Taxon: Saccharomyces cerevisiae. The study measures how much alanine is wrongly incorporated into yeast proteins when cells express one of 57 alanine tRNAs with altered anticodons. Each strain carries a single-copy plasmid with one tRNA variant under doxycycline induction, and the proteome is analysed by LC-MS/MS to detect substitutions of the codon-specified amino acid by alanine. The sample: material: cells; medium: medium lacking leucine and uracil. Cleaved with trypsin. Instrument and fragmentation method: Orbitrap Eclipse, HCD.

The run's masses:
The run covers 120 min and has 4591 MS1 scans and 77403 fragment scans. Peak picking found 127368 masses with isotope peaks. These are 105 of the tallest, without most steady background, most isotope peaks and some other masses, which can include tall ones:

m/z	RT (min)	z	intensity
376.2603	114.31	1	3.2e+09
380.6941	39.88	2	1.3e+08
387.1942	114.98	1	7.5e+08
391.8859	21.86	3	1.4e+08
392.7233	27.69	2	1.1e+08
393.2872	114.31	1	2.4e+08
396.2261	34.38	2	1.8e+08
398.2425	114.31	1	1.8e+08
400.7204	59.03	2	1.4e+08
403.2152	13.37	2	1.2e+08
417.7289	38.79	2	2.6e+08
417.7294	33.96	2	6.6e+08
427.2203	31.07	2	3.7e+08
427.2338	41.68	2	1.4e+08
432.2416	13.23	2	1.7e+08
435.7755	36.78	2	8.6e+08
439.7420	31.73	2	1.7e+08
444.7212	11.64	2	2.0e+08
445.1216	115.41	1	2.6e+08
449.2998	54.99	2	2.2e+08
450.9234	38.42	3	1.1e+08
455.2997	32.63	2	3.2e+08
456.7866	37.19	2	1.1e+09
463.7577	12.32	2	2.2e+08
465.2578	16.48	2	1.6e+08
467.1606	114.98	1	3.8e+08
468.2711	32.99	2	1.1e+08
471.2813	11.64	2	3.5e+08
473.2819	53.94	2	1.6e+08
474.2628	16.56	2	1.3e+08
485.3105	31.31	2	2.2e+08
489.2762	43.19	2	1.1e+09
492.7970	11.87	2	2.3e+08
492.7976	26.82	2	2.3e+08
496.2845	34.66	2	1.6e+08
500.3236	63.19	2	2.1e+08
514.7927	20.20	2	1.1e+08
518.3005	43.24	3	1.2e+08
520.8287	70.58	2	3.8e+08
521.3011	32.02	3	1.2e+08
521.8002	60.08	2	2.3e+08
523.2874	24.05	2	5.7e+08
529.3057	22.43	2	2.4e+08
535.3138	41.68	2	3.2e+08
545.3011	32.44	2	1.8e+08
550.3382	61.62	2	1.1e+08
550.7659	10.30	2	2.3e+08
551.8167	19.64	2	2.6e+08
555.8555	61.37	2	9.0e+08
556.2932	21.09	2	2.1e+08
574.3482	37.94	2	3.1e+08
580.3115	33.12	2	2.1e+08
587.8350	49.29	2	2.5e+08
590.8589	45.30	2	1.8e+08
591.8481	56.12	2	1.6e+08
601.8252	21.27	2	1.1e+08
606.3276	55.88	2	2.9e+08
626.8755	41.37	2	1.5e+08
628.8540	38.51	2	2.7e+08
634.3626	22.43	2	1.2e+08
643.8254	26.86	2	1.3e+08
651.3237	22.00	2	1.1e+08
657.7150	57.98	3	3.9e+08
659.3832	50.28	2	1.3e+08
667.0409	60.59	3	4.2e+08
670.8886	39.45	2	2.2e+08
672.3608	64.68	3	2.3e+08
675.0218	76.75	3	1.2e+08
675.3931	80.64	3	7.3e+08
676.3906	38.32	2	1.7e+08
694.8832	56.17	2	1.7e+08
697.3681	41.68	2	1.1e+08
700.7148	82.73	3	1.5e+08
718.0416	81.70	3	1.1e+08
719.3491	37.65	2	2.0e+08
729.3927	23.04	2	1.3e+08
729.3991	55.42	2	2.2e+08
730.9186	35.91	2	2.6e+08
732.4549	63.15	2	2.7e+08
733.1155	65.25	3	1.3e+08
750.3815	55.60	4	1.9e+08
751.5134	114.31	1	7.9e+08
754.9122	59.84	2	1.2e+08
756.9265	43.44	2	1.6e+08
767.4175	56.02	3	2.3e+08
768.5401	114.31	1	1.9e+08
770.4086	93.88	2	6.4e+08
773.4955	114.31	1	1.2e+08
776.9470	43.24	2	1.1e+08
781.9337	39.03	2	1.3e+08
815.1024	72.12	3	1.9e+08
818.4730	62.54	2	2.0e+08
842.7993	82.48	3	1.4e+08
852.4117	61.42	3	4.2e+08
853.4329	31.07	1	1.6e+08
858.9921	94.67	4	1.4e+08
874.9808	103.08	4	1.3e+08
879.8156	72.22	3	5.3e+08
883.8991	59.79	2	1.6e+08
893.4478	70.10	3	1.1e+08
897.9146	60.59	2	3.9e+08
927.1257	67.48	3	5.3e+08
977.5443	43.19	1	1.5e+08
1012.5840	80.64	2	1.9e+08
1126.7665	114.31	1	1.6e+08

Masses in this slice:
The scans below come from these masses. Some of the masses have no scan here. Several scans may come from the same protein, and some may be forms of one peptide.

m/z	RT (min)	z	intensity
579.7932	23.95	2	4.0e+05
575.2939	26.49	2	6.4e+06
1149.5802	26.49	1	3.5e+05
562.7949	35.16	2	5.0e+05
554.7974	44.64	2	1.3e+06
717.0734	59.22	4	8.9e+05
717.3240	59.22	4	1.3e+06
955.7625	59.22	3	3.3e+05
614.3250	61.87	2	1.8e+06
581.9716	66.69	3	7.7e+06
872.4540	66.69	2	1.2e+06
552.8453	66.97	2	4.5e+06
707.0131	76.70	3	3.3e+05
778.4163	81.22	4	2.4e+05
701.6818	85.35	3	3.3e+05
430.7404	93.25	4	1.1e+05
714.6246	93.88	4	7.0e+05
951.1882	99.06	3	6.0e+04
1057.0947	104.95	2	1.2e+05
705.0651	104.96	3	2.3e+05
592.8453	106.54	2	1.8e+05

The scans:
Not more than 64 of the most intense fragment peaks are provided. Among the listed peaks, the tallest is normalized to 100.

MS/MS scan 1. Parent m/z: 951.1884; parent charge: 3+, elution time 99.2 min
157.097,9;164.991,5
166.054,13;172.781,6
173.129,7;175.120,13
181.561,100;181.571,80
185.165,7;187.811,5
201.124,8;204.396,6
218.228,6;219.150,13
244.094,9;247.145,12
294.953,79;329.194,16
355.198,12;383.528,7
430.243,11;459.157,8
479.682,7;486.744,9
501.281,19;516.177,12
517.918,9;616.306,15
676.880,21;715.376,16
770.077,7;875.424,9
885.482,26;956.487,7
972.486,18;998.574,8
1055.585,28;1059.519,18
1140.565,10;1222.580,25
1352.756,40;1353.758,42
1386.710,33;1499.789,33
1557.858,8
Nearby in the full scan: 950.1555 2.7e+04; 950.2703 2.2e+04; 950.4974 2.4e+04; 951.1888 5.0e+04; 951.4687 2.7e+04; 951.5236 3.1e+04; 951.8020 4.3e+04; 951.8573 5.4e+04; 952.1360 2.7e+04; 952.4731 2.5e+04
Proposed sequence: FVVTAADVIHDFAIPSLGIK[Acetyl]VDATPGR
Estimated confidence: 0.90
Other contenders: none found
From: Cytochrome c oxidase subunit 2 (COX2, P00410)
What each peak is: 175.120 (y1), 219.150 (a2), 247.145 (b2), 329.194 (y3), 355.198 (internal PSLG), 430.243 (y4), 501.281 (y5), 616.306 (y6), 676.880 (y13++), 715.376 (y7), 885.482 (y8), 998.574 (y9), 1055.585 (y10), 1352.756 (y13), 1353.758 (y13 iso1), 1386.710 (b13), 1499.789 (b14)

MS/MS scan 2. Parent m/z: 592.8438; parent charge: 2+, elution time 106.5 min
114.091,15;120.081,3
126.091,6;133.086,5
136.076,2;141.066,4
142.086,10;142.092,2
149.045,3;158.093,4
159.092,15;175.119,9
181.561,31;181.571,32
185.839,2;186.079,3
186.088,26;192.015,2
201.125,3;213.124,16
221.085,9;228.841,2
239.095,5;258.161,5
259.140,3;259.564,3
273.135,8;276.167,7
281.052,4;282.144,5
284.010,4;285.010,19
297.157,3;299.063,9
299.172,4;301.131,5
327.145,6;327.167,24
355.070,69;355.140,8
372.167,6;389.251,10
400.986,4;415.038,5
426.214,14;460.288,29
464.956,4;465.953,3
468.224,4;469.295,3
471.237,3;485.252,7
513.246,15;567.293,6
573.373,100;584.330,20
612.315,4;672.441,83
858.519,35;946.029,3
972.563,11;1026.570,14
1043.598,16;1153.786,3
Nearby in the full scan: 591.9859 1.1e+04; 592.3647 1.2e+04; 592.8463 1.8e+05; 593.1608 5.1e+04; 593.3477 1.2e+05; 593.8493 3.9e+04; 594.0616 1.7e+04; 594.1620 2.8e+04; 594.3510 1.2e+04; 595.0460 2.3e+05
Proposed sequence: [Acetyl]-VANWVLALTR
Estimated confidence: 0.99
Other contenders: none found
From: Sulfite efflux pump SSU1 (SSU1, P41930)
What each peak is: 114.091 (a1), 142.086 (b1), 158.093 (y1-NH3), 159.092 (imm. W), 175.119 (y1), 186.088 (internal AN), 213.124 (b2), 259.140 (y2-NH3), 273.135 (internal NW-CO), 276.167 (y2), 299.172 (a3), 301.131 (internal NW), 327.167 (b3), 372.167 (internal ANW), 389.251 (y3), 460.288 (y4), 471.237 (internal ANWV), 485.252 (a4), 513.246 (b4), 573.373 (y5), 584.330 (p-NH3++), 612.315 (b5), 672.441 (y6), 858.519 (y7), 972.563 (y8), 1026.570 (y9-NH3), 1043.598 (y9)

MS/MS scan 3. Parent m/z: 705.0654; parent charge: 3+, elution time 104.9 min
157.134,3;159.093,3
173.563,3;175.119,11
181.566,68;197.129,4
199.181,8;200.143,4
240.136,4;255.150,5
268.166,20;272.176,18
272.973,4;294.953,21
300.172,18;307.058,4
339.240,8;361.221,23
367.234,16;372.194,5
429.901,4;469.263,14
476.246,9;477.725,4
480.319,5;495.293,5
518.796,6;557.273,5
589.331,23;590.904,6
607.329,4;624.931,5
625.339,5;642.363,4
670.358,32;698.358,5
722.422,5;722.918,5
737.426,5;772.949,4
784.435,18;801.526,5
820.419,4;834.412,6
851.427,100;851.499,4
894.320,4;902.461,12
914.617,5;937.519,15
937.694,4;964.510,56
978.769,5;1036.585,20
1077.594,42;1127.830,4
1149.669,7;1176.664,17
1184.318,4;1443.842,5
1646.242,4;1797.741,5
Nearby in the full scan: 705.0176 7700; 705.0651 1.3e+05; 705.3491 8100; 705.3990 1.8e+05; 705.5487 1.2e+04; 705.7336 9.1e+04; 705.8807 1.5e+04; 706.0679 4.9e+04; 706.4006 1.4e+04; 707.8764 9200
Proposed sequence: WLIEGAPK[Acetyl]VILFDLDSVR
Estimated confidence: 0.99
Other contenders: none found
From: Glycogen [starch] synthase isoform 2 (GSY2, P27472)
What each peak is: 159.093 (imm. W), 175.119 (y1), 268.166 (internal PK[Acetyl]), 272.176 (a2), 300.172 (b2), 361.221 (y3), 367.234 (internal PK[Acetyl]V), 469.263 (b8++), 476.246 (y4), 480.319 (internal PK[Acetyl]VI), 518.796 (b9++), 589.331 (y5), 642.363 (a6), 670.358 (b6), 722.422 (y12++), 722.918 (y12++ iso1), 851.427 (y7), 937.519 (b8), 964.510 (y8), 1036.585 (b9), 1077.594 (y9), 1149.669 (b10), 1176.664 (y10)

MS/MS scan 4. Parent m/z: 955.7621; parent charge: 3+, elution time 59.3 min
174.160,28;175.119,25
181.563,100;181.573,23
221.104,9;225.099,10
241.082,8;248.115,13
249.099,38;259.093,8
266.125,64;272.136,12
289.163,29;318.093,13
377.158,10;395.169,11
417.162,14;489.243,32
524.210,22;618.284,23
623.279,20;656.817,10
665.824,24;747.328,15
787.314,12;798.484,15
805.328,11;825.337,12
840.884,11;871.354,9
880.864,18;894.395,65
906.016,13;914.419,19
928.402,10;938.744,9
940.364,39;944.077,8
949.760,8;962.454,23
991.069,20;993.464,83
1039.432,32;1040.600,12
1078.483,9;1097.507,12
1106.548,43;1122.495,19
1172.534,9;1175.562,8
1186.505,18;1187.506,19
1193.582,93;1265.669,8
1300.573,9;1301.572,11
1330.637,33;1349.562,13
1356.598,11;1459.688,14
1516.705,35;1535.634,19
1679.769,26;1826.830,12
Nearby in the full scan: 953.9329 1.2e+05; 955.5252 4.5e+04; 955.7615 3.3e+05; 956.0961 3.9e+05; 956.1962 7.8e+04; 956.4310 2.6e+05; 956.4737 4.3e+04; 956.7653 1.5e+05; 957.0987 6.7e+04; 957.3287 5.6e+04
Proposed sequence: HQEEVSDDVFYGEHSIVFEEAENR
Estimated confidence: 0.99
Other contenders: none found
From: Ornithine carbamoyltransferase (ARG3, P05150)
What each peak is: 175.119 (y1), 225.099 (internal HS), 241.082 (internal EE-H2O), 248.115 (b2-H2O), 249.099 (b2-NH3), 259.093 (internal EE), 266.125 (b2), 272.136 (y2-NH3), 289.163 (y2), 318.093 (internal SDD), 377.158 (b3-H2O), 395.169 (b3), 417.162 (internal VSDD), 489.243 (y4), 524.210 (b4), 618.284 (y5), 623.279 (b5), 656.817 (y11-H2O++), 665.824 (y11++), 747.328 (y6), 825.337 (b7), 871.354 (b15-H2O++), 894.395 (y7), 940.364 (b8), 949.760 (p-H2O+++), 993.464 (y8), 1039.432 (b9), 1078.483 (y18++), 1106.548 (y9), 1175.562 (y10-H2O), 1186.505 (b10), 1187.506 (b10 iso1), 1193.582 (y10), 1300.573 (y22++), 1330.637 (y11), 1349.562 (b11), 1459.688 (y12), 1516.705 (y13), 1535.634 (b13), 1679.769 (y14), 1826.830 (y15)

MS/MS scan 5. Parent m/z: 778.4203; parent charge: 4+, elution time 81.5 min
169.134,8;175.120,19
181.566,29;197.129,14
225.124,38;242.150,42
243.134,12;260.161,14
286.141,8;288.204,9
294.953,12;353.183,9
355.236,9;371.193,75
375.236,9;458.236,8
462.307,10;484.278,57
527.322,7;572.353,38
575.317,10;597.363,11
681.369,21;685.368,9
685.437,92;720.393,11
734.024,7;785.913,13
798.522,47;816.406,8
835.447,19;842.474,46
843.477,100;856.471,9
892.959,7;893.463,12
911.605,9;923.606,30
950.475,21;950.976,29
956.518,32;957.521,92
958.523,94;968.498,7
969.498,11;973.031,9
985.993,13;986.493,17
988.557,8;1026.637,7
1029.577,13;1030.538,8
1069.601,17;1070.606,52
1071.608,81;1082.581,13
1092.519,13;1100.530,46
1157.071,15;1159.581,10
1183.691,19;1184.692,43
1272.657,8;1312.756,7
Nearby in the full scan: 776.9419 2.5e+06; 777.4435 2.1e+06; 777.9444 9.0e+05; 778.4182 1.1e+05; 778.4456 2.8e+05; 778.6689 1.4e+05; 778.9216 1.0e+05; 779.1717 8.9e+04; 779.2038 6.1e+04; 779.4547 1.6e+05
Proposed sequence: RPEGQLPPIVTHNMVDDANDLILNK[Acetyl]IR
Estimated confidence: 0.99
Other contenders: none found
From: Glycogen [starch] synthase isoform 2 (GSY2, P27472)
What each peak is: 175.120 (y1), 288.204 (y2), 572.353 (y4), 681.369 (b6), 685.437 (y5), 720.393 (b13++), 734.024 (b20+++), 785.913 (b14++), 798.522 (y6), 835.447 (b15++), 892.959 (b16++), 893.463 (y15++), 911.605 (y7), 950.475 (b17++), 950.976 (b17++ iso1), 985.993 (b18++), 986.493 (b18++ iso1), 988.557 (b9), 1026.637 (y8), 1070.606 (b10-NH3), 1100.530 (b20++), 1157.071 (b21++)

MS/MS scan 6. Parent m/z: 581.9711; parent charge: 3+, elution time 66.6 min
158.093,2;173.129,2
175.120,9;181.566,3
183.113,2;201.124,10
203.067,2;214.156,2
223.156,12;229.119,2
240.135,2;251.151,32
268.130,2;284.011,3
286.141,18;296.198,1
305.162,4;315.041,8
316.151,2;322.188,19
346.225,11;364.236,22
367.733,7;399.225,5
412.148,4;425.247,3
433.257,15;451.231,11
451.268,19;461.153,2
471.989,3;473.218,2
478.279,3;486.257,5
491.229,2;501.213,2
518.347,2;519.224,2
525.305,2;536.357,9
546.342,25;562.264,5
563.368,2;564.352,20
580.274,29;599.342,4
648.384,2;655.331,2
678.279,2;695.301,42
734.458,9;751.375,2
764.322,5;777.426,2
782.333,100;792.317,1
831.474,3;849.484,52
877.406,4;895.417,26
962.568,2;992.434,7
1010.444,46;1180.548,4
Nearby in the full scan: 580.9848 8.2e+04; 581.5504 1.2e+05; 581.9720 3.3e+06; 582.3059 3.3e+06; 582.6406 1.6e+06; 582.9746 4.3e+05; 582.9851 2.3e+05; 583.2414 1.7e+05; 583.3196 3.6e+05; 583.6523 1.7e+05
Proposed sequence: HLISIK[Acetyl]DLSDEEFR
Estimated confidence: 0.99
Other contenders: none found
From: Ornithine carbamoyltransferase (ARG3, P05150)
What each peak is: 158.093 (y1-NH3), 173.129 (internal IS-CO), 175.120 (y1), 183.113 (internal IS-H2O), 201.124 (internal IS), 203.067 (internal SD), 223.156 (a2), 229.119 (internal DL), 251.151 (b2), 286.141 (internal K[Acetyl]D), 305.162 (y2-NH3), 316.151 (internal DLS), 322.188 (y2), 346.225 (b3-H2O), 364.236 (b3), 367.733 (b6++), 399.225 (internal IK[Acetyl]D), 425.247 (b7++), 433.257 (b4-H2O), 451.231 (y3), 451.268 (b4), 461.153 (internal SDEE), 486.257 (internal SIK[Acetyl]D), 525.305 (b9++), 536.357 (a5), 546.342 (b5-H2O), 562.264 (y4-H2O), 564.352 (b5), 580.274 (y4), 678.279 (y5-NH3), 695.301 (y5), 734.458 (b6), 764.322 (y6-H2O), 782.333 (y6), 831.474 (b7-H2O), 849.484 (b7), 877.406 (y7-H2O), 895.417 (y7), 962.568 (b8), 992.434 (y8-H2O), 1010.444 (y8), 1180.548 (y9)

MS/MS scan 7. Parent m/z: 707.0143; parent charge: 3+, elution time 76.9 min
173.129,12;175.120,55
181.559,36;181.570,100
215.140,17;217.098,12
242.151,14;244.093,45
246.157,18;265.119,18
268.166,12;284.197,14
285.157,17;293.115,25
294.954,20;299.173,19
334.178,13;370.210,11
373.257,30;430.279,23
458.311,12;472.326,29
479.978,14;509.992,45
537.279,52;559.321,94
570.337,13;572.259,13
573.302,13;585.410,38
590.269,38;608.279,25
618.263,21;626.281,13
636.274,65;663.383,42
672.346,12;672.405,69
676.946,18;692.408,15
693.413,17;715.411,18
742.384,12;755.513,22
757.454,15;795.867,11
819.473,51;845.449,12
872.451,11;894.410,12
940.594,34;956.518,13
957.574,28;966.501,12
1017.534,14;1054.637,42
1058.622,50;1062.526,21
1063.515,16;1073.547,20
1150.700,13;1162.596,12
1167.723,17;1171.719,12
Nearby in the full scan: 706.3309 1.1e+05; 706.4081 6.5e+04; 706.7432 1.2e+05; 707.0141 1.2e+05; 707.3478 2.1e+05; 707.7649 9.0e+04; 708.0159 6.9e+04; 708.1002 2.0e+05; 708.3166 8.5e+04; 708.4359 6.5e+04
Proposed sequence: YEYK[Acetyl]NK[Acetyl]GADM[Oxidation]FIEALAR
Estimated confidence: 0.90
Other contenders: none found
From: Glycogen [starch] synthase isoform 2 (GSY2, P27472)
What each peak is: 175.120 (y1), 244.093 (internal GAD), 246.157 (y2), 265.119 (a2), 293.115 (b2), 299.173 (internal K[Acetyl]GA), 430.279 (y4), 559.321 (y5), 608.279 (b4-H2O), 626.281 (b4), 672.405 (y6), 819.473 (y7), 966.501 (y8), 1017.534 (y9-CH4SO), 1063.515 (y9-H2O)

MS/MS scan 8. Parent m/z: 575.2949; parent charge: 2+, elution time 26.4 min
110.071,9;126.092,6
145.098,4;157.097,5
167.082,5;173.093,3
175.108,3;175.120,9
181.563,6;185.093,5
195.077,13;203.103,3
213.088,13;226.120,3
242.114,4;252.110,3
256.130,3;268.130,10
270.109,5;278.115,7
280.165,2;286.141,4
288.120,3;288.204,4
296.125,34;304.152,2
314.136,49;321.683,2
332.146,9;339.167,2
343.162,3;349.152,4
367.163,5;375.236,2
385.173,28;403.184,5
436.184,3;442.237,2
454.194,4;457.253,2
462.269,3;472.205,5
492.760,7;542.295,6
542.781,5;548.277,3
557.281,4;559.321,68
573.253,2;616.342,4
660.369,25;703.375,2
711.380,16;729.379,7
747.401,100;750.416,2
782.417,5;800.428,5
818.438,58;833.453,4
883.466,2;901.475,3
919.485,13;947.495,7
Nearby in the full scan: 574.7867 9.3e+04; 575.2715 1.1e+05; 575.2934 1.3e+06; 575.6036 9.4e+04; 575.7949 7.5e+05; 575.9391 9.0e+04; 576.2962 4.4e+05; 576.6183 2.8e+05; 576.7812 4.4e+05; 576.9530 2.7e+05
Proposed sequence: [Acetyl]-STTASTPSSLR
Estimated confidence: 0.99
Other contenders: none found
From: Ornithine carbamoyltransferase (ARG3, P05150)
What each peak is: 145.098 (internal TA-CO), 157.097 (internal PS-CO), 167.082 (internal PS-H2O), 173.093 (internal TA), 175.120 (y1), 185.093 (internal PS), 203.103 (a2), 213.088 (b2-H2O), 268.130 (internal STP-H2O), 280.165 (y5++), 286.141 (internal STP), 288.204 (y2), 304.152 (a3), 314.136 (b3-H2O), 321.683 (y6-H2O++), 332.146 (b3), 375.236 (y3), 385.173 (b4-H2O), 403.184 (b4), 462.269 (y4), 472.205 (b5-H2O), 542.295 (y5-NH3), 559.321 (y5), 573.253 (b6-H2O), 660.369 (y6), 747.401 (y7), 800.428 (y8-H2O), 818.438 (y8), 901.475 (y9-H2O), 919.485 (y9)

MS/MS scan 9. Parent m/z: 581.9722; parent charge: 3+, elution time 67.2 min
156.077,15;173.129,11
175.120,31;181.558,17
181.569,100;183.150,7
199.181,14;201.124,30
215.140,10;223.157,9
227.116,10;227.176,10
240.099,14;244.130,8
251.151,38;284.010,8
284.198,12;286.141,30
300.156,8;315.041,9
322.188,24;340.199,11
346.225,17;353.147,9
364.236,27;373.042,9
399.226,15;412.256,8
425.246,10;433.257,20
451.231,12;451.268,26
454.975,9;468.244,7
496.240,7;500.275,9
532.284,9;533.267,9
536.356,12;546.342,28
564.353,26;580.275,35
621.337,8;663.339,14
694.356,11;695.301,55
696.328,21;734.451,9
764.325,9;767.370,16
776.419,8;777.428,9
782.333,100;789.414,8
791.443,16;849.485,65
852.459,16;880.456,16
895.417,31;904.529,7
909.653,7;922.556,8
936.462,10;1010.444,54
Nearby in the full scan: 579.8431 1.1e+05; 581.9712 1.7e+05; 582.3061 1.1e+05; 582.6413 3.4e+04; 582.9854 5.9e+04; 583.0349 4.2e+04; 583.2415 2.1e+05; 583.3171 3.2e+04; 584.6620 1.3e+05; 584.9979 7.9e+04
Same precursor as scan 6. Shared peaks include scan 6's y1, y2, y3, y4, y5, y6, y7 and y8.
Proposed sequence: HLISIK[Acetyl]DLSDEEFR
Estimated confidence: 0.99
Other contenders: none found
From: Ornithine carbamoyltransferase (ARG3, P05150)
What each peak is: 173.129 (internal IS-CO), 175.120 (y1), 199.181 (internal LI-CO), 201.124 (internal IS), 223.157 (a2), 227.176 (internal LI), 251.151 (b2), 284.198 (internal IK[Acetyl]), 286.141 (internal K[Acetyl]D), 322.188 (y2), 346.225 (b3-H2O), 364.236 (b3), 399.226 (internal IK[Acetyl]D), 425.246 (b7++), 433.257 (b4-H2O), 451.231 (y3), 451.268 (b4), 536.356 (a5), 546.342 (b5-H2O), 564.353 (b5), 580.275 (y4), 695.301 (y5), 734.451 (b6), 764.325 (y6-H2O), 782.333 (y6), 849.485 (b7), 895.417 (y7), 1010.444 (y8)

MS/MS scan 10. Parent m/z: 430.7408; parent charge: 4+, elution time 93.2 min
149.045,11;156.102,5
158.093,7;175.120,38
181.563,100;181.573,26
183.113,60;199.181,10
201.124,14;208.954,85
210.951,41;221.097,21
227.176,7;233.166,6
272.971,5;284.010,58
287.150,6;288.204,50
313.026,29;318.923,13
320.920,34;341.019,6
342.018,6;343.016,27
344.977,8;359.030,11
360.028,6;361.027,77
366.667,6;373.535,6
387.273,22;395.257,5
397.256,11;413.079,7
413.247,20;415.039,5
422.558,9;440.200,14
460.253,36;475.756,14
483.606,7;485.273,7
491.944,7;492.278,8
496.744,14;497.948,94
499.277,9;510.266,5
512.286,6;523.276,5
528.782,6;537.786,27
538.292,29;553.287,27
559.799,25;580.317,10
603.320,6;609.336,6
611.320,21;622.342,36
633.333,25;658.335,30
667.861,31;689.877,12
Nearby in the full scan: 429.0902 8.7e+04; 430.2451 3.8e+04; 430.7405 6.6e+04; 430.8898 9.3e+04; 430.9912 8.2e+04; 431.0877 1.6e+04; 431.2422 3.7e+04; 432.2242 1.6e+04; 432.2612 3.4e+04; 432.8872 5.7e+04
Proposed sequence: no reliable match

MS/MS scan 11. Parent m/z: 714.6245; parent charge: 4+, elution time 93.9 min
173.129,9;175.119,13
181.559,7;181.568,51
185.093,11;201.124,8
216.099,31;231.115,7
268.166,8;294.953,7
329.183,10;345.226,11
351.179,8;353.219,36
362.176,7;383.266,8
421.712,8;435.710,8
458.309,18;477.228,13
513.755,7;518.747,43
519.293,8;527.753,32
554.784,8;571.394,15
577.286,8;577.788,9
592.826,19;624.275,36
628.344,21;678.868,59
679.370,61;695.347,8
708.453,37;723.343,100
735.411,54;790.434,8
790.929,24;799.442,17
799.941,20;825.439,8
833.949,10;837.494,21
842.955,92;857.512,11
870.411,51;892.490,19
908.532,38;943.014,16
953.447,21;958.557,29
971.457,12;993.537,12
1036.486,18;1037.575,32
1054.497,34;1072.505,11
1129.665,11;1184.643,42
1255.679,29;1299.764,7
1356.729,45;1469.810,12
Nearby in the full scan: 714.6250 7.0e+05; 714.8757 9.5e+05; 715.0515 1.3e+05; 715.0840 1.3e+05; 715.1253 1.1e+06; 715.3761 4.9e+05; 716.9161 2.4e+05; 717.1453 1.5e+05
Proposed sequence: AAAHSADVFTTVSQITAFEAEHLLK[Acetyl]R
Estimated confidence: 0.99
Other contenders: none found
From: Glycogen [starch] synthase isoform 2 (GSY2, P27472)
What each peak is: 173.129 (internal TV-CO), 175.119 (y1), 201.124 (internal TV), 216.099 (internal SQ), 329.183 (internal SQI), 345.226 (y2), 351.179 (b4), 362.176 (b8++), 435.710 (b9++), 458.309 (y3), 477.228 (b10-H2O++), 519.293 (y8++), 527.753 (b11-H2O++), 571.394 (y4), 577.286 (b12-H2O++), 577.788 (b12-H2O++ iso1), 592.826 (y9++), 624.275 (b7), 628.344 (y10++), 678.868 (y11++), 679.370 (y11++ iso1), 695.347 (a8), 708.453 (y5), 723.343 (b8), 735.411 (y12++), 790.434 (y13-H2O++), 790.929 (y13-NH3++), 799.442 (y13++), 799.941 (y13++ iso1), 833.949 (y14-H2O++), 837.494 (y6), 842.955 (y14++), 870.411 (b9), 892.490 (y15++), 908.532 (y7), 943.014 (y16++), 953.447 (b10-H2O), 971.457 (b10), 993.537 (y17++), 1037.575 (y8), 1054.497 (b11-H2O), 1072.505 (b11), 1184.643 (y9), 1255.679 (y10), 1356.729 (y11), 1469.810 (y12)

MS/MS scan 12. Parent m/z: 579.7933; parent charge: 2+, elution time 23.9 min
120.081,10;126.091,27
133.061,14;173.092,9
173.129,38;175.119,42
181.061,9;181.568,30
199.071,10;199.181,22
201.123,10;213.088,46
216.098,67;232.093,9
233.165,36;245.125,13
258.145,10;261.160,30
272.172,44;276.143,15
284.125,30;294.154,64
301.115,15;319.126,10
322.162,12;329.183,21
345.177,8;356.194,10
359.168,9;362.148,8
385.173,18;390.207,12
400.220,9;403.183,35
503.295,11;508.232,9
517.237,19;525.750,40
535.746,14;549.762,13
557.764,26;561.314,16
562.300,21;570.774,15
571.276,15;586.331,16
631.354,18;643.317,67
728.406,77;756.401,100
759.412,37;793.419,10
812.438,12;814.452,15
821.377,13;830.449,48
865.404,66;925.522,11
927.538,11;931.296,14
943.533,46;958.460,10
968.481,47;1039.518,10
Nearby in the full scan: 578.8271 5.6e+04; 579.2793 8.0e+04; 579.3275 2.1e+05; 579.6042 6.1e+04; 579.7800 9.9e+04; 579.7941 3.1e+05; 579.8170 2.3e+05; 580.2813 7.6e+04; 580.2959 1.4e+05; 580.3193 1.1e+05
Proposed sequence: RSDK[Acetyl]NLPDAT
Estimated confidence: 0.99
Other contenders: none found
From: Protein STE12 (STE12, P13574)
What each peak is: 126.091 (imm. K(ac)-NH3), 173.092 (y2-H2O), 284.125 (internal PDA), 322.162 (b5++), 359.168 (b3), 385.173 (y4-H2O), 403.183 (y4), 571.276 (p-NH3++), 643.317 (b5), 728.406 (a6), 756.401 (b6), 968.481 (b8), 1039.518 (b9)

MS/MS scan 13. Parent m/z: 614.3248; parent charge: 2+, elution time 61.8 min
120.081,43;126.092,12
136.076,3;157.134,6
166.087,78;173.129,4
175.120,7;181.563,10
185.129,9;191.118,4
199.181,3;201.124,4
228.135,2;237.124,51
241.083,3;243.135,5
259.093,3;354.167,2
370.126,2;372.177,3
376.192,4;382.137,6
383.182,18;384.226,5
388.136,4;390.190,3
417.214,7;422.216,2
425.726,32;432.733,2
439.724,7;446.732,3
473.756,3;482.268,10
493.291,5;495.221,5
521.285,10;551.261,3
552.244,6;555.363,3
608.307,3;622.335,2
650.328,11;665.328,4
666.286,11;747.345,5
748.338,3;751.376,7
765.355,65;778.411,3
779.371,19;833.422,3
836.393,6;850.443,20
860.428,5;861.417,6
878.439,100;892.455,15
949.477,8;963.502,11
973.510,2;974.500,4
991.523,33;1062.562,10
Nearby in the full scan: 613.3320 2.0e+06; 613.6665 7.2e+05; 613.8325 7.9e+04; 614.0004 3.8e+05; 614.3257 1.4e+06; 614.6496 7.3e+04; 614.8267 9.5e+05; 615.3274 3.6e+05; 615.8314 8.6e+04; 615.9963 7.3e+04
Proposed sequence: VNK[Acetyl]HEDILAF
Estimated confidence: 0.99
Other contenders: none found
From: Ornithine carbamoyltransferase (ARG3, P05150)
What each peak is: 120.081 (imm. F), 126.092 (imm. K(ac)-NH3), 157.134 (internal LA-CO), 166.087 (y1), 185.129 (internal LA), 237.124 (y2), 382.137 (internal HED), 383.182 (b6++), 384.226 (b3), 422.216 (internal NK[Acetyl]H), 439.724 (b7++), 493.291 (a4), 495.221 (internal HEDI), 521.285 (b4), 551.261 (internal NK[Acetyl]HE), 552.244 (internal K[Acetyl]HED), 622.335 (a5), 650.328 (b5), 747.345 (b6-H2O), 765.355 (b6), 850.443 (a7), 860.428 (b7-H2O), 861.417 (b7-NH3), 878.439 (b7), 973.510 (b8-H2O), 974.500 (b8-NH3), 991.523 (b8), 1062.562 (b9)

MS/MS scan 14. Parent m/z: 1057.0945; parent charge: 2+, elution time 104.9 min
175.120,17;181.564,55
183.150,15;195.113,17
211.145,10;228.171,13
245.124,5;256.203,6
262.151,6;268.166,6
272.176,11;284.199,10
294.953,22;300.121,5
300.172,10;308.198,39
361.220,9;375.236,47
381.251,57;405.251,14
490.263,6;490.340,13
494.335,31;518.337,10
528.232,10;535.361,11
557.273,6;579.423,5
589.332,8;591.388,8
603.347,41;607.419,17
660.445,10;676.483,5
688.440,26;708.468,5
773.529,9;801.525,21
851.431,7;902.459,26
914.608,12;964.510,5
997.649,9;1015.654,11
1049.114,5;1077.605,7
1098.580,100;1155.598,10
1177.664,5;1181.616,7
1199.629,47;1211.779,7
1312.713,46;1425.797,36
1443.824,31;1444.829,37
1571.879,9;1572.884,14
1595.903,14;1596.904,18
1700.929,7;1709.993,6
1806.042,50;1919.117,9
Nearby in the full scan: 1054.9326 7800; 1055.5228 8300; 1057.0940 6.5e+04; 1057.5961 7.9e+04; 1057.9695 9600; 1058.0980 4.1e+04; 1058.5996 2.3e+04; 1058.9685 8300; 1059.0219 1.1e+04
Same neutral mass as scan 3, in a different charge state and at about the same time. Shared peaks include scan 3's b2, y1, y3, y5, y7, y8 and y9.
Proposed sequence: WLIEGAPK[Acetyl]VILFDLDSVR
Estimated confidence: 0.90
Other contenders: none found
From: Glycogen [starch] synthase isoform 2 (GSY2, P27472)
What each peak is: 175.120 (y1), 272.176 (a2), 300.172 (b2), 361.220 (y3), 589.332 (y5), 851.431 (y7), 964.510 (y8), 1077.605 (y9), 1443.824 (y12), 1444.829 (y12 iso1), 1571.879 (y14), 1572.884 (y14 iso1), 1700.929 (y15)

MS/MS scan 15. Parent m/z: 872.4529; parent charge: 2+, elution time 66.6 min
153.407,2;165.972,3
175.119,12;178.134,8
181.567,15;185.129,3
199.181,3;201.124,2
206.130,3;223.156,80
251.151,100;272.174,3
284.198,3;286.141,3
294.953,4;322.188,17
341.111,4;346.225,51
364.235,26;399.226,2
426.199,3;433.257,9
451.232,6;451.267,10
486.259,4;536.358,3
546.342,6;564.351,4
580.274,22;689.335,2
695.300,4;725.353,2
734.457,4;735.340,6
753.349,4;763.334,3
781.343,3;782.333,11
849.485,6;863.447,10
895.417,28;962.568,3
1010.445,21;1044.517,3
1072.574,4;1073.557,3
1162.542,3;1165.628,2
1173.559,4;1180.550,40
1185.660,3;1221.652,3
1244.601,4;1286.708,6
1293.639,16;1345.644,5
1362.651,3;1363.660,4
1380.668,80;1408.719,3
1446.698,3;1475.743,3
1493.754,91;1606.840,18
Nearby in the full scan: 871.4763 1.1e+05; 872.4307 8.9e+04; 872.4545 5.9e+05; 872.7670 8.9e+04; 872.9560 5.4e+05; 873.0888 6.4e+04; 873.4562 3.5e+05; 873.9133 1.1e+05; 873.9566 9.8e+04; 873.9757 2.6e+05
The same neutral mass as scan 6, at another charge and at about the same time. The peaks in common include that scan's y2, y3, y4, y5, y6, y7, y8 and y9.
Proposed sequence: HLISIK[Acetyl]DLSDEEFR
Estimated confidence: 0.99
Other contenders: none found
From: Ornithine carbamoyltransferase (ARG3, P05150)
What each peak is: 175.119 (y1), 201.124 (internal IS), 223.156 (a2), 251.151 (b2), 284.198 (internal IK[Acetyl]), 286.141 (internal K[Acetyl]D), 322.188 (y2), 346.225 (b3-H2O), 364.235 (b3), 399.226 (internal IK[Acetyl]D), 433.257 (b4-H2O), 451.232 (y3), 451.267 (b4), 486.259 (internal SIK[Acetyl]D), 536.358 (a5), 546.342 (b5-H2O), 564.351 (b5), 580.274 (y4), 695.300 (y5), 734.457 (b6), 782.333 (y6), 849.485 (b7), 863.447 (p-H2O++), 895.417 (y7), 962.568 (b8), 1010.445 (y8), 1162.542 (y9-H2O), 1180.550 (y9), 1293.639 (y10), 1362.651 (y11-H2O), 1363.660 (y11-H2O iso1), 1380.668 (y11), 1475.743 (y12-H2O), 1493.754 (y12), 1606.840 (y13)

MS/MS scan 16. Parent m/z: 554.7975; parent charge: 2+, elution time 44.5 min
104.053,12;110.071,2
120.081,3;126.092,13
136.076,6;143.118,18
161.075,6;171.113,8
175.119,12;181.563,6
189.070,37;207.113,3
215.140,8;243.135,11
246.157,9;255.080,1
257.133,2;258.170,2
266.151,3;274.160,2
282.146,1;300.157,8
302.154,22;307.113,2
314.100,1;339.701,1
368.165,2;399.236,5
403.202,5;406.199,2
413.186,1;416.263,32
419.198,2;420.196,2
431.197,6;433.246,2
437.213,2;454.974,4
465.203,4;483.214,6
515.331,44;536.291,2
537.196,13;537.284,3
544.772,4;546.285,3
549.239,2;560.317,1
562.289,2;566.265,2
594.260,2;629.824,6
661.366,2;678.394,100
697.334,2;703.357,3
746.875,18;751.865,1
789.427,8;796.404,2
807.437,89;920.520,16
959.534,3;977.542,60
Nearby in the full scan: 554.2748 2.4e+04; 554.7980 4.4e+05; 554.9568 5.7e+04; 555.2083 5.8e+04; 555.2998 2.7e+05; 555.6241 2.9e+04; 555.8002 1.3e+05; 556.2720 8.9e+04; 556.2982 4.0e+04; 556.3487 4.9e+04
Proposed sequence: MGLEYVK[Acetyl]AR
Estimated confidence: 0.99
Other contenders: none found
From: Glycogen [starch] synthase isoform 2 (GSY2, P27472) (or a close relative)
What each peak is: 104.053 (imm. M), 126.092 (imm. K(ac)-NH3), 136.076 (imm. Y), 143.118 (imm. K(ac)), 161.075 (a2), 171.113 (internal GL), 175.119 (y1), 189.070 (b2), 215.140 (internal LE-CO), 243.135 (internal LE), 246.157 (y2), 258.170 (y4++), 274.160 (a3), 282.146 (internal GLE-H2O), 300.157 (internal GLE), 302.154 (b3), 339.701 (y5++), 399.236 (y3-NH3), 403.202 (a4), 406.199 (internal LEY), 413.186 (b4-H2O), 416.263 (y3), 431.197 (b4), 433.246 (internal YVK[Acetyl]), 515.331 (y4), 546.285 (p-NH3++), 562.289 (internal EYVK[Acetyl]), 566.265 (a5), 594.260 (b5), 661.366 (y5-NH3), 678.394 (y5), 789.427 (y6-H2O), 807.437 (y6), 920.520 (y7), 959.534 (y8-H2O), 977.542 (y8)

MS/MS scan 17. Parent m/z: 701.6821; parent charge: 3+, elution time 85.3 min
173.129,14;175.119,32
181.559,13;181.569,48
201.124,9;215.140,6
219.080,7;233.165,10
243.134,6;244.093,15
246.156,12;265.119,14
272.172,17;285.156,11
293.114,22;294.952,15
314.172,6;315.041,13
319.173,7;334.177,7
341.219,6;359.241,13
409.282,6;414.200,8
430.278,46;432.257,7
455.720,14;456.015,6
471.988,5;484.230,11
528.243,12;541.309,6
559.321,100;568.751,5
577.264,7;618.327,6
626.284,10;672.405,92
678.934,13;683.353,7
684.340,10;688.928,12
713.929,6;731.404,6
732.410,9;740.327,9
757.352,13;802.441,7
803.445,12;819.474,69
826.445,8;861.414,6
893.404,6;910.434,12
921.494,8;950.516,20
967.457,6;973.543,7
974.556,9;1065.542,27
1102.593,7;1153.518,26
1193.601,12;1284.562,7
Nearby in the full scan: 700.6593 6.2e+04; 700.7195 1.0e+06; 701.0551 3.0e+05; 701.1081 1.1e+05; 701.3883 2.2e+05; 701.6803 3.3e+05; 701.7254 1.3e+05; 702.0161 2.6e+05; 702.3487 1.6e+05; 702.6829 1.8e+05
Against scan 7, this peptide measures about 16.00 Da lighter. The peaks in common include scan 7's b2, b4, y1, y2, y4, y5, y6 and y7. Moved by the same mass: scan 7's y8 to 950.516.
Proposed sequence: YEYK[Acetyl]NK[Acetyl]GADMFIEALAR
Estimated confidence: 0.60
Other contenders: none found
From: Glycogen [starch] synthase isoform 2 (GSY2, P27472), if the peptide is right
What each peak is: 175.119 (y1), 215.140 (internal IE-CO), 243.134 (internal IE), 244.093 (internal GAD), 246.156 (y2), 265.119 (a2), 285.156 (internal K[Acetyl]N), 293.114 (b2), 314.172 (internal IEA), 334.177 (internal YK[Acetyl]), 359.241 (y3), 414.200 (internal K[Acetyl]GAD), 430.278 (y4), 455.720 (b6++), 484.230 (b7++), 541.309 (y5-H2O), 559.321 (y5), 568.751 (b9-NH3++), 577.264 (b9++), 618.327 (internal YK[Acetyl]NK[Acetyl]), 626.284 (b4), 672.405 (y6), 740.327 (b5), 802.441 (y7-NH3), 819.474 (y7), 893.404 (b6-NH3), 910.434 (b6), 950.516 (y8), 967.457 (b7), 1065.542 (y9), 1153.518 (b9), 1193.601 (y11), 1284.562 (b10)

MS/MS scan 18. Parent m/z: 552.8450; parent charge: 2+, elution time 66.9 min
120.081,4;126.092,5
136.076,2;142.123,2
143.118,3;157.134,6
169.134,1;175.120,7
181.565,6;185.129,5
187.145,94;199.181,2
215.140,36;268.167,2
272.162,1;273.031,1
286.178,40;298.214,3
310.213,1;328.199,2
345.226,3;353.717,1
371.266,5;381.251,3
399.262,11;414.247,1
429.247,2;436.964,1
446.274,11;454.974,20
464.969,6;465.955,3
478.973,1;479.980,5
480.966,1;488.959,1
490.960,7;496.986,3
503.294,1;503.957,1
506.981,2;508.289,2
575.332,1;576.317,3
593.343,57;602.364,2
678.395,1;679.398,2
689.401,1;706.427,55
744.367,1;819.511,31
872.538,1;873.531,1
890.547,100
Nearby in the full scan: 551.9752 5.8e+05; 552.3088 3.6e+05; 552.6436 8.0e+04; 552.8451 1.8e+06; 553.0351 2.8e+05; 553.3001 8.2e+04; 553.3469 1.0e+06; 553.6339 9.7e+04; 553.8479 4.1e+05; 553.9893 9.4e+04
Proposed sequence: TIALIFTK[Acetyl]R
Estimated confidence: 0.99
Other contenders: none found
From: Ornithine carbamoyltransferase (ARG3, P05150)
What each peak is: 120.081 (imm. F), 126.092 (imm. K(ac)-NH3), 143.118 (imm. K(ac)), 157.134 (internal IA-CO), 175.120 (y1), 185.129 (internal IA), 187.145 (a2), 215.140 (b2), 268.167 (b3-H2O), 272.162 (internal TK[Acetyl]), 286.178 (b3), 298.214 (internal IAL), 328.199 (y2-NH3), 345.226 (y2), 353.717 (y5++), 371.266 (a4), 381.251 (b4-H2O), 399.262 (b4), 429.247 (y3-NH3), 446.274 (y3), 575.332 (y4-H2O), 576.317 (y4-NH3), 593.343 (y4), 689.401 (y5-NH3), 706.427 (y5), 819.511 (y6), 872.538 (y7-H2O), 890.547 (y7)

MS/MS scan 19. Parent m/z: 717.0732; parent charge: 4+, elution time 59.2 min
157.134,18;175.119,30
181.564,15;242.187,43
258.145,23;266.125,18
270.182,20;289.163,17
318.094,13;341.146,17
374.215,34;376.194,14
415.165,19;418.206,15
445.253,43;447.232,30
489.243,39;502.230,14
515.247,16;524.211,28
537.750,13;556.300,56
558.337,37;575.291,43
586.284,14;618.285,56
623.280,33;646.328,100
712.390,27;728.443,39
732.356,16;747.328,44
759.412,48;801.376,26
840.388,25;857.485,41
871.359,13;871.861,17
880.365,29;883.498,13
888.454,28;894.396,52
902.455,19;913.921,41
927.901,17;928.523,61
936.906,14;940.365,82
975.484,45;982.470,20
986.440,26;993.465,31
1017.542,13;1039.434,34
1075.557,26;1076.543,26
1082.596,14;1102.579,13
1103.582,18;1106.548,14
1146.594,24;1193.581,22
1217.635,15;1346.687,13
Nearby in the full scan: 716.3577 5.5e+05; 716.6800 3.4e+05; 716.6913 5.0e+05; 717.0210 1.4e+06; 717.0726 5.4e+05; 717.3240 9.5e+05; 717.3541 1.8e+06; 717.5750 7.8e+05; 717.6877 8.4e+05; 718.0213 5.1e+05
The same neutral mass as scan 4, in a different charge state and at about the same time. Recurring here: scan 4's y2, y4, y5, y6, y7, y8, y9 and y10.
Proposed sequence: HQEEVSDDVFYGEHSIVFEEAENR
Estimated confidence: 0.99
Other contenders: none found
From: Ornithine carbamoyltransferase (ARG3, P05150)
What each peak is: 175.119 (y1), 266.125 (b2), 289.163 (y2), 318.094 (internal SDD), 418.206 (y3), 489.243 (y4), 524.211 (b4), 618.285 (y5), 623.280 (b5), 747.328 (y6), 840.388 (y14++), 871.359 (b15-H2O++), 871.861 (b15-H2O++ iso1), 880.365 (b15++), 894.396 (y7), 913.921 (y15++), 927.901 (b16-H2O++), 936.906 (b16++), 940.365 (b8), 986.440 (b17++), 993.465 (y8), 1039.434 (b9), 1106.548 (y9), 1193.581 (y10)

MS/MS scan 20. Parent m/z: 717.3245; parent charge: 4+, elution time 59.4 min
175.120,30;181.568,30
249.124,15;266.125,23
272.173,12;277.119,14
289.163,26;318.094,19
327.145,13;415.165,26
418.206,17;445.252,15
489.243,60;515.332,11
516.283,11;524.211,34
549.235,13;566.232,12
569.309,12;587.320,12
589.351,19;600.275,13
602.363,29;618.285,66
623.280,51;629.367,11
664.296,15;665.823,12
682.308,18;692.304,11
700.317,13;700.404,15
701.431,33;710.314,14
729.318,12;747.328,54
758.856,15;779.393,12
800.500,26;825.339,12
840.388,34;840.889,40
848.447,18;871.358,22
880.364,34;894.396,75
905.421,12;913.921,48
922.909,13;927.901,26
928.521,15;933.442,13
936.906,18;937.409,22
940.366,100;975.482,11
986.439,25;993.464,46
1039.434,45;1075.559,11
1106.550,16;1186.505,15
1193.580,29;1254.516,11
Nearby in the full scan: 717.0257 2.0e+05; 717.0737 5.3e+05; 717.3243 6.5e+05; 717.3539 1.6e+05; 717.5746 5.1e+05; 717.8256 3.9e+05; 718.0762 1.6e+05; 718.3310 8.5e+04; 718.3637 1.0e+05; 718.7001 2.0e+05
Proposed sequence: HQEEVSDDVFYGEHSIVFEEAENR as its M+1 isotope
Estimated confidence: 0.99
Other contenders: none found
From: Ornithine carbamoyltransferase (ARG3, P05150)
What each peak is: 175.120 (y1), 249.124 (internal FE-CO), 266.125 (b2), 277.119 (internal FE), 289.163 (y2), 318.094 (internal SDD), 418.206 (y3), 489.243 (y4), 524.211 (b4), 600.275 (y5-H2O), 618.285 (y5), 623.280 (b5), 665.823 (y11++), 692.304 (b6-H2O), 710.314 (b6), 729.318 (y6-H2O), 747.328 (y6), 758.856 (y13++), 825.339 (b7), 840.388 (y14++), 840.889 (y14++ iso1), 871.358 (b15-H2O++), 880.364 (b15++), 894.396 (y7), 913.921 (y15++), 927.901 (b16-H2O++), 936.906 (b16++), 937.409 (b16++ iso1), 940.366 (b8), 986.439 (b17++), 993.464 (y8), 1039.434 (b9), 1106.550 (y9), 1186.505 (b10), 1193.580 (y10)

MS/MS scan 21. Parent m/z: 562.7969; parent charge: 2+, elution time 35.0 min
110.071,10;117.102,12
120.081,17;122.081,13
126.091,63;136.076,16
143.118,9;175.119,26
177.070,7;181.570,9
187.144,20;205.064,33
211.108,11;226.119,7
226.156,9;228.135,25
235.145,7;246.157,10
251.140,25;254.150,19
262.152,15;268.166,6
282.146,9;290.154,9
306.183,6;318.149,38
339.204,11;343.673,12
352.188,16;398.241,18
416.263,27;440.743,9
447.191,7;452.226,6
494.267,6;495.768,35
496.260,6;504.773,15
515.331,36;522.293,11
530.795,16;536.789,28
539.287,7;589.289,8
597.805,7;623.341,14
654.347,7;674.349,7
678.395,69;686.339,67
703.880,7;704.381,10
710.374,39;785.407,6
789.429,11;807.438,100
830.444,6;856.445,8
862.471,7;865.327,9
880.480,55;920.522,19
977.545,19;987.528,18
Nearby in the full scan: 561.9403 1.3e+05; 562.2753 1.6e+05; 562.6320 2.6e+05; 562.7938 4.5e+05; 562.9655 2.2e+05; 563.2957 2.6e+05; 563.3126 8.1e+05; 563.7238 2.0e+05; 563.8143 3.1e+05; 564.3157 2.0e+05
Compared with scan 16, this peptide measures about 16.00 Da heavier. The peaks in common include that scan's y1, y2, y3, y4, y5, y6, y7 and y8. Moved by the same mass: that scan's b2 to 205.064, b3 to 318.149, b4 to 447.191.
Proposed sequence: M[Oxidation]GLEYVK[Acetyl]AR
Estimated confidence: 0.99
Other contenders: none found
From: Glycogen [starch] synthase isoform 2 (GSY2, P27472) (or a close relative)
What each peak is: 126.091 (imm. K(ac)-NH3), 136.076 (imm. Y), 143.118 (imm. K(ac)), 175.119 (y1), 177.070 (a2), 205.064 (b2), 246.157 (y2), 254.150 (b3-CH4SO), 290.154 (a3), 318.149 (b3), 416.263 (y3), 447.191 (b4), 515.331 (y4), 530.795 (p-CH4SO++), 678.395 (y5), 789.429 (y6-H2O), 807.438 (y6), 920.522 (y7), 977.545 (y8)

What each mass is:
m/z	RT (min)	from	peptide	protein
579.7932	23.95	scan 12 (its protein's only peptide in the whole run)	RSDK[Acetyl]NLPDAT	STE12 (rests on one peptide)
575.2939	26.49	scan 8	[Acetyl]-STTASTPSSLR	ARG3
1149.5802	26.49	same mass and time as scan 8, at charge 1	[Acetyl]-STTASTPSSLR	ARG3
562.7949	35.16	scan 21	M[Oxidation]GLEYVK[Acetyl]AR	GSY2 (or a close relative)
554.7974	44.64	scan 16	MGLEYVK[Acetyl]AR	GSY2 (or a close relative)
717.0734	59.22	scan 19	HQEEVSDDVFYGEHSIVFEEAENR	ARG3
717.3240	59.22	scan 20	HQEEVSDDVFYGEHSIVFEEAENR as its M+1 isotope	ARG3
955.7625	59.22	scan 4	HQEEVSDDVFYGEHSIVFEEAENR	ARG3
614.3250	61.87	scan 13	VNK[Acetyl]HEDILAF	ARG3
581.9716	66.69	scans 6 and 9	HLISIK[Acetyl]DLSDEEFR	ARG3
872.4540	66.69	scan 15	HLISIK[Acetyl]DLSDEEFR	ARG3
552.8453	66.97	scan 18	TIALIFTK[Acetyl]R	ARG3
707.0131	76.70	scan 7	YEYK[Acetyl]NK[Acetyl]GADM[Oxidation]FIEALAR	GSY2
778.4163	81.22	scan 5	RPEGQLPPIVTHNMVDDANDLILNK[Acetyl]IR	GSY2
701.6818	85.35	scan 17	YEYK[Acetyl]NK[Acetyl]GADMFIEALAR (uncertain)	GSY2, if the peptide is right
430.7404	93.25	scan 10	not assigned	-
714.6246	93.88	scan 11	AAAHSADVFTTVSQITAFEAEHLLK[Acetyl]R	GSY2
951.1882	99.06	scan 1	FVVTAADVIHDFAIPSLGIK[Acetyl]VDATPGR	COX2
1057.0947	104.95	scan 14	WLIEGAPK[Acetyl]VILFDLDSVR	GSY2
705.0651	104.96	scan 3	WLIEGAPK[Acetyl]VILFDLDSVR	GSY2
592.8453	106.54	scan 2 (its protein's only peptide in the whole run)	[Acetyl]-VANWVLALTR	SSU1 (rests on one peptide)

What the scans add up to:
- Scans 3, 5, 7, 11, 14, 16 and 21: 5 peptides of Glycogen [starch] synthase isoform 2 (GSY2, P27472). These scans cover residues 95-112, 236-261, 321-337, 434-460 and 602-610 of its 705 residues. 1 of the peptides could also come from a close relative. Scan 17 may belong here too.
- Scans 4, 6, 8, 9, 13, 15, 18, 19 and 20: 5 peptides of Ornithine carbamoyltransferase (ARG3, P05150). These scans cover residues 2-26, 58-66, 119-128 and 293-316 of its 338 residues.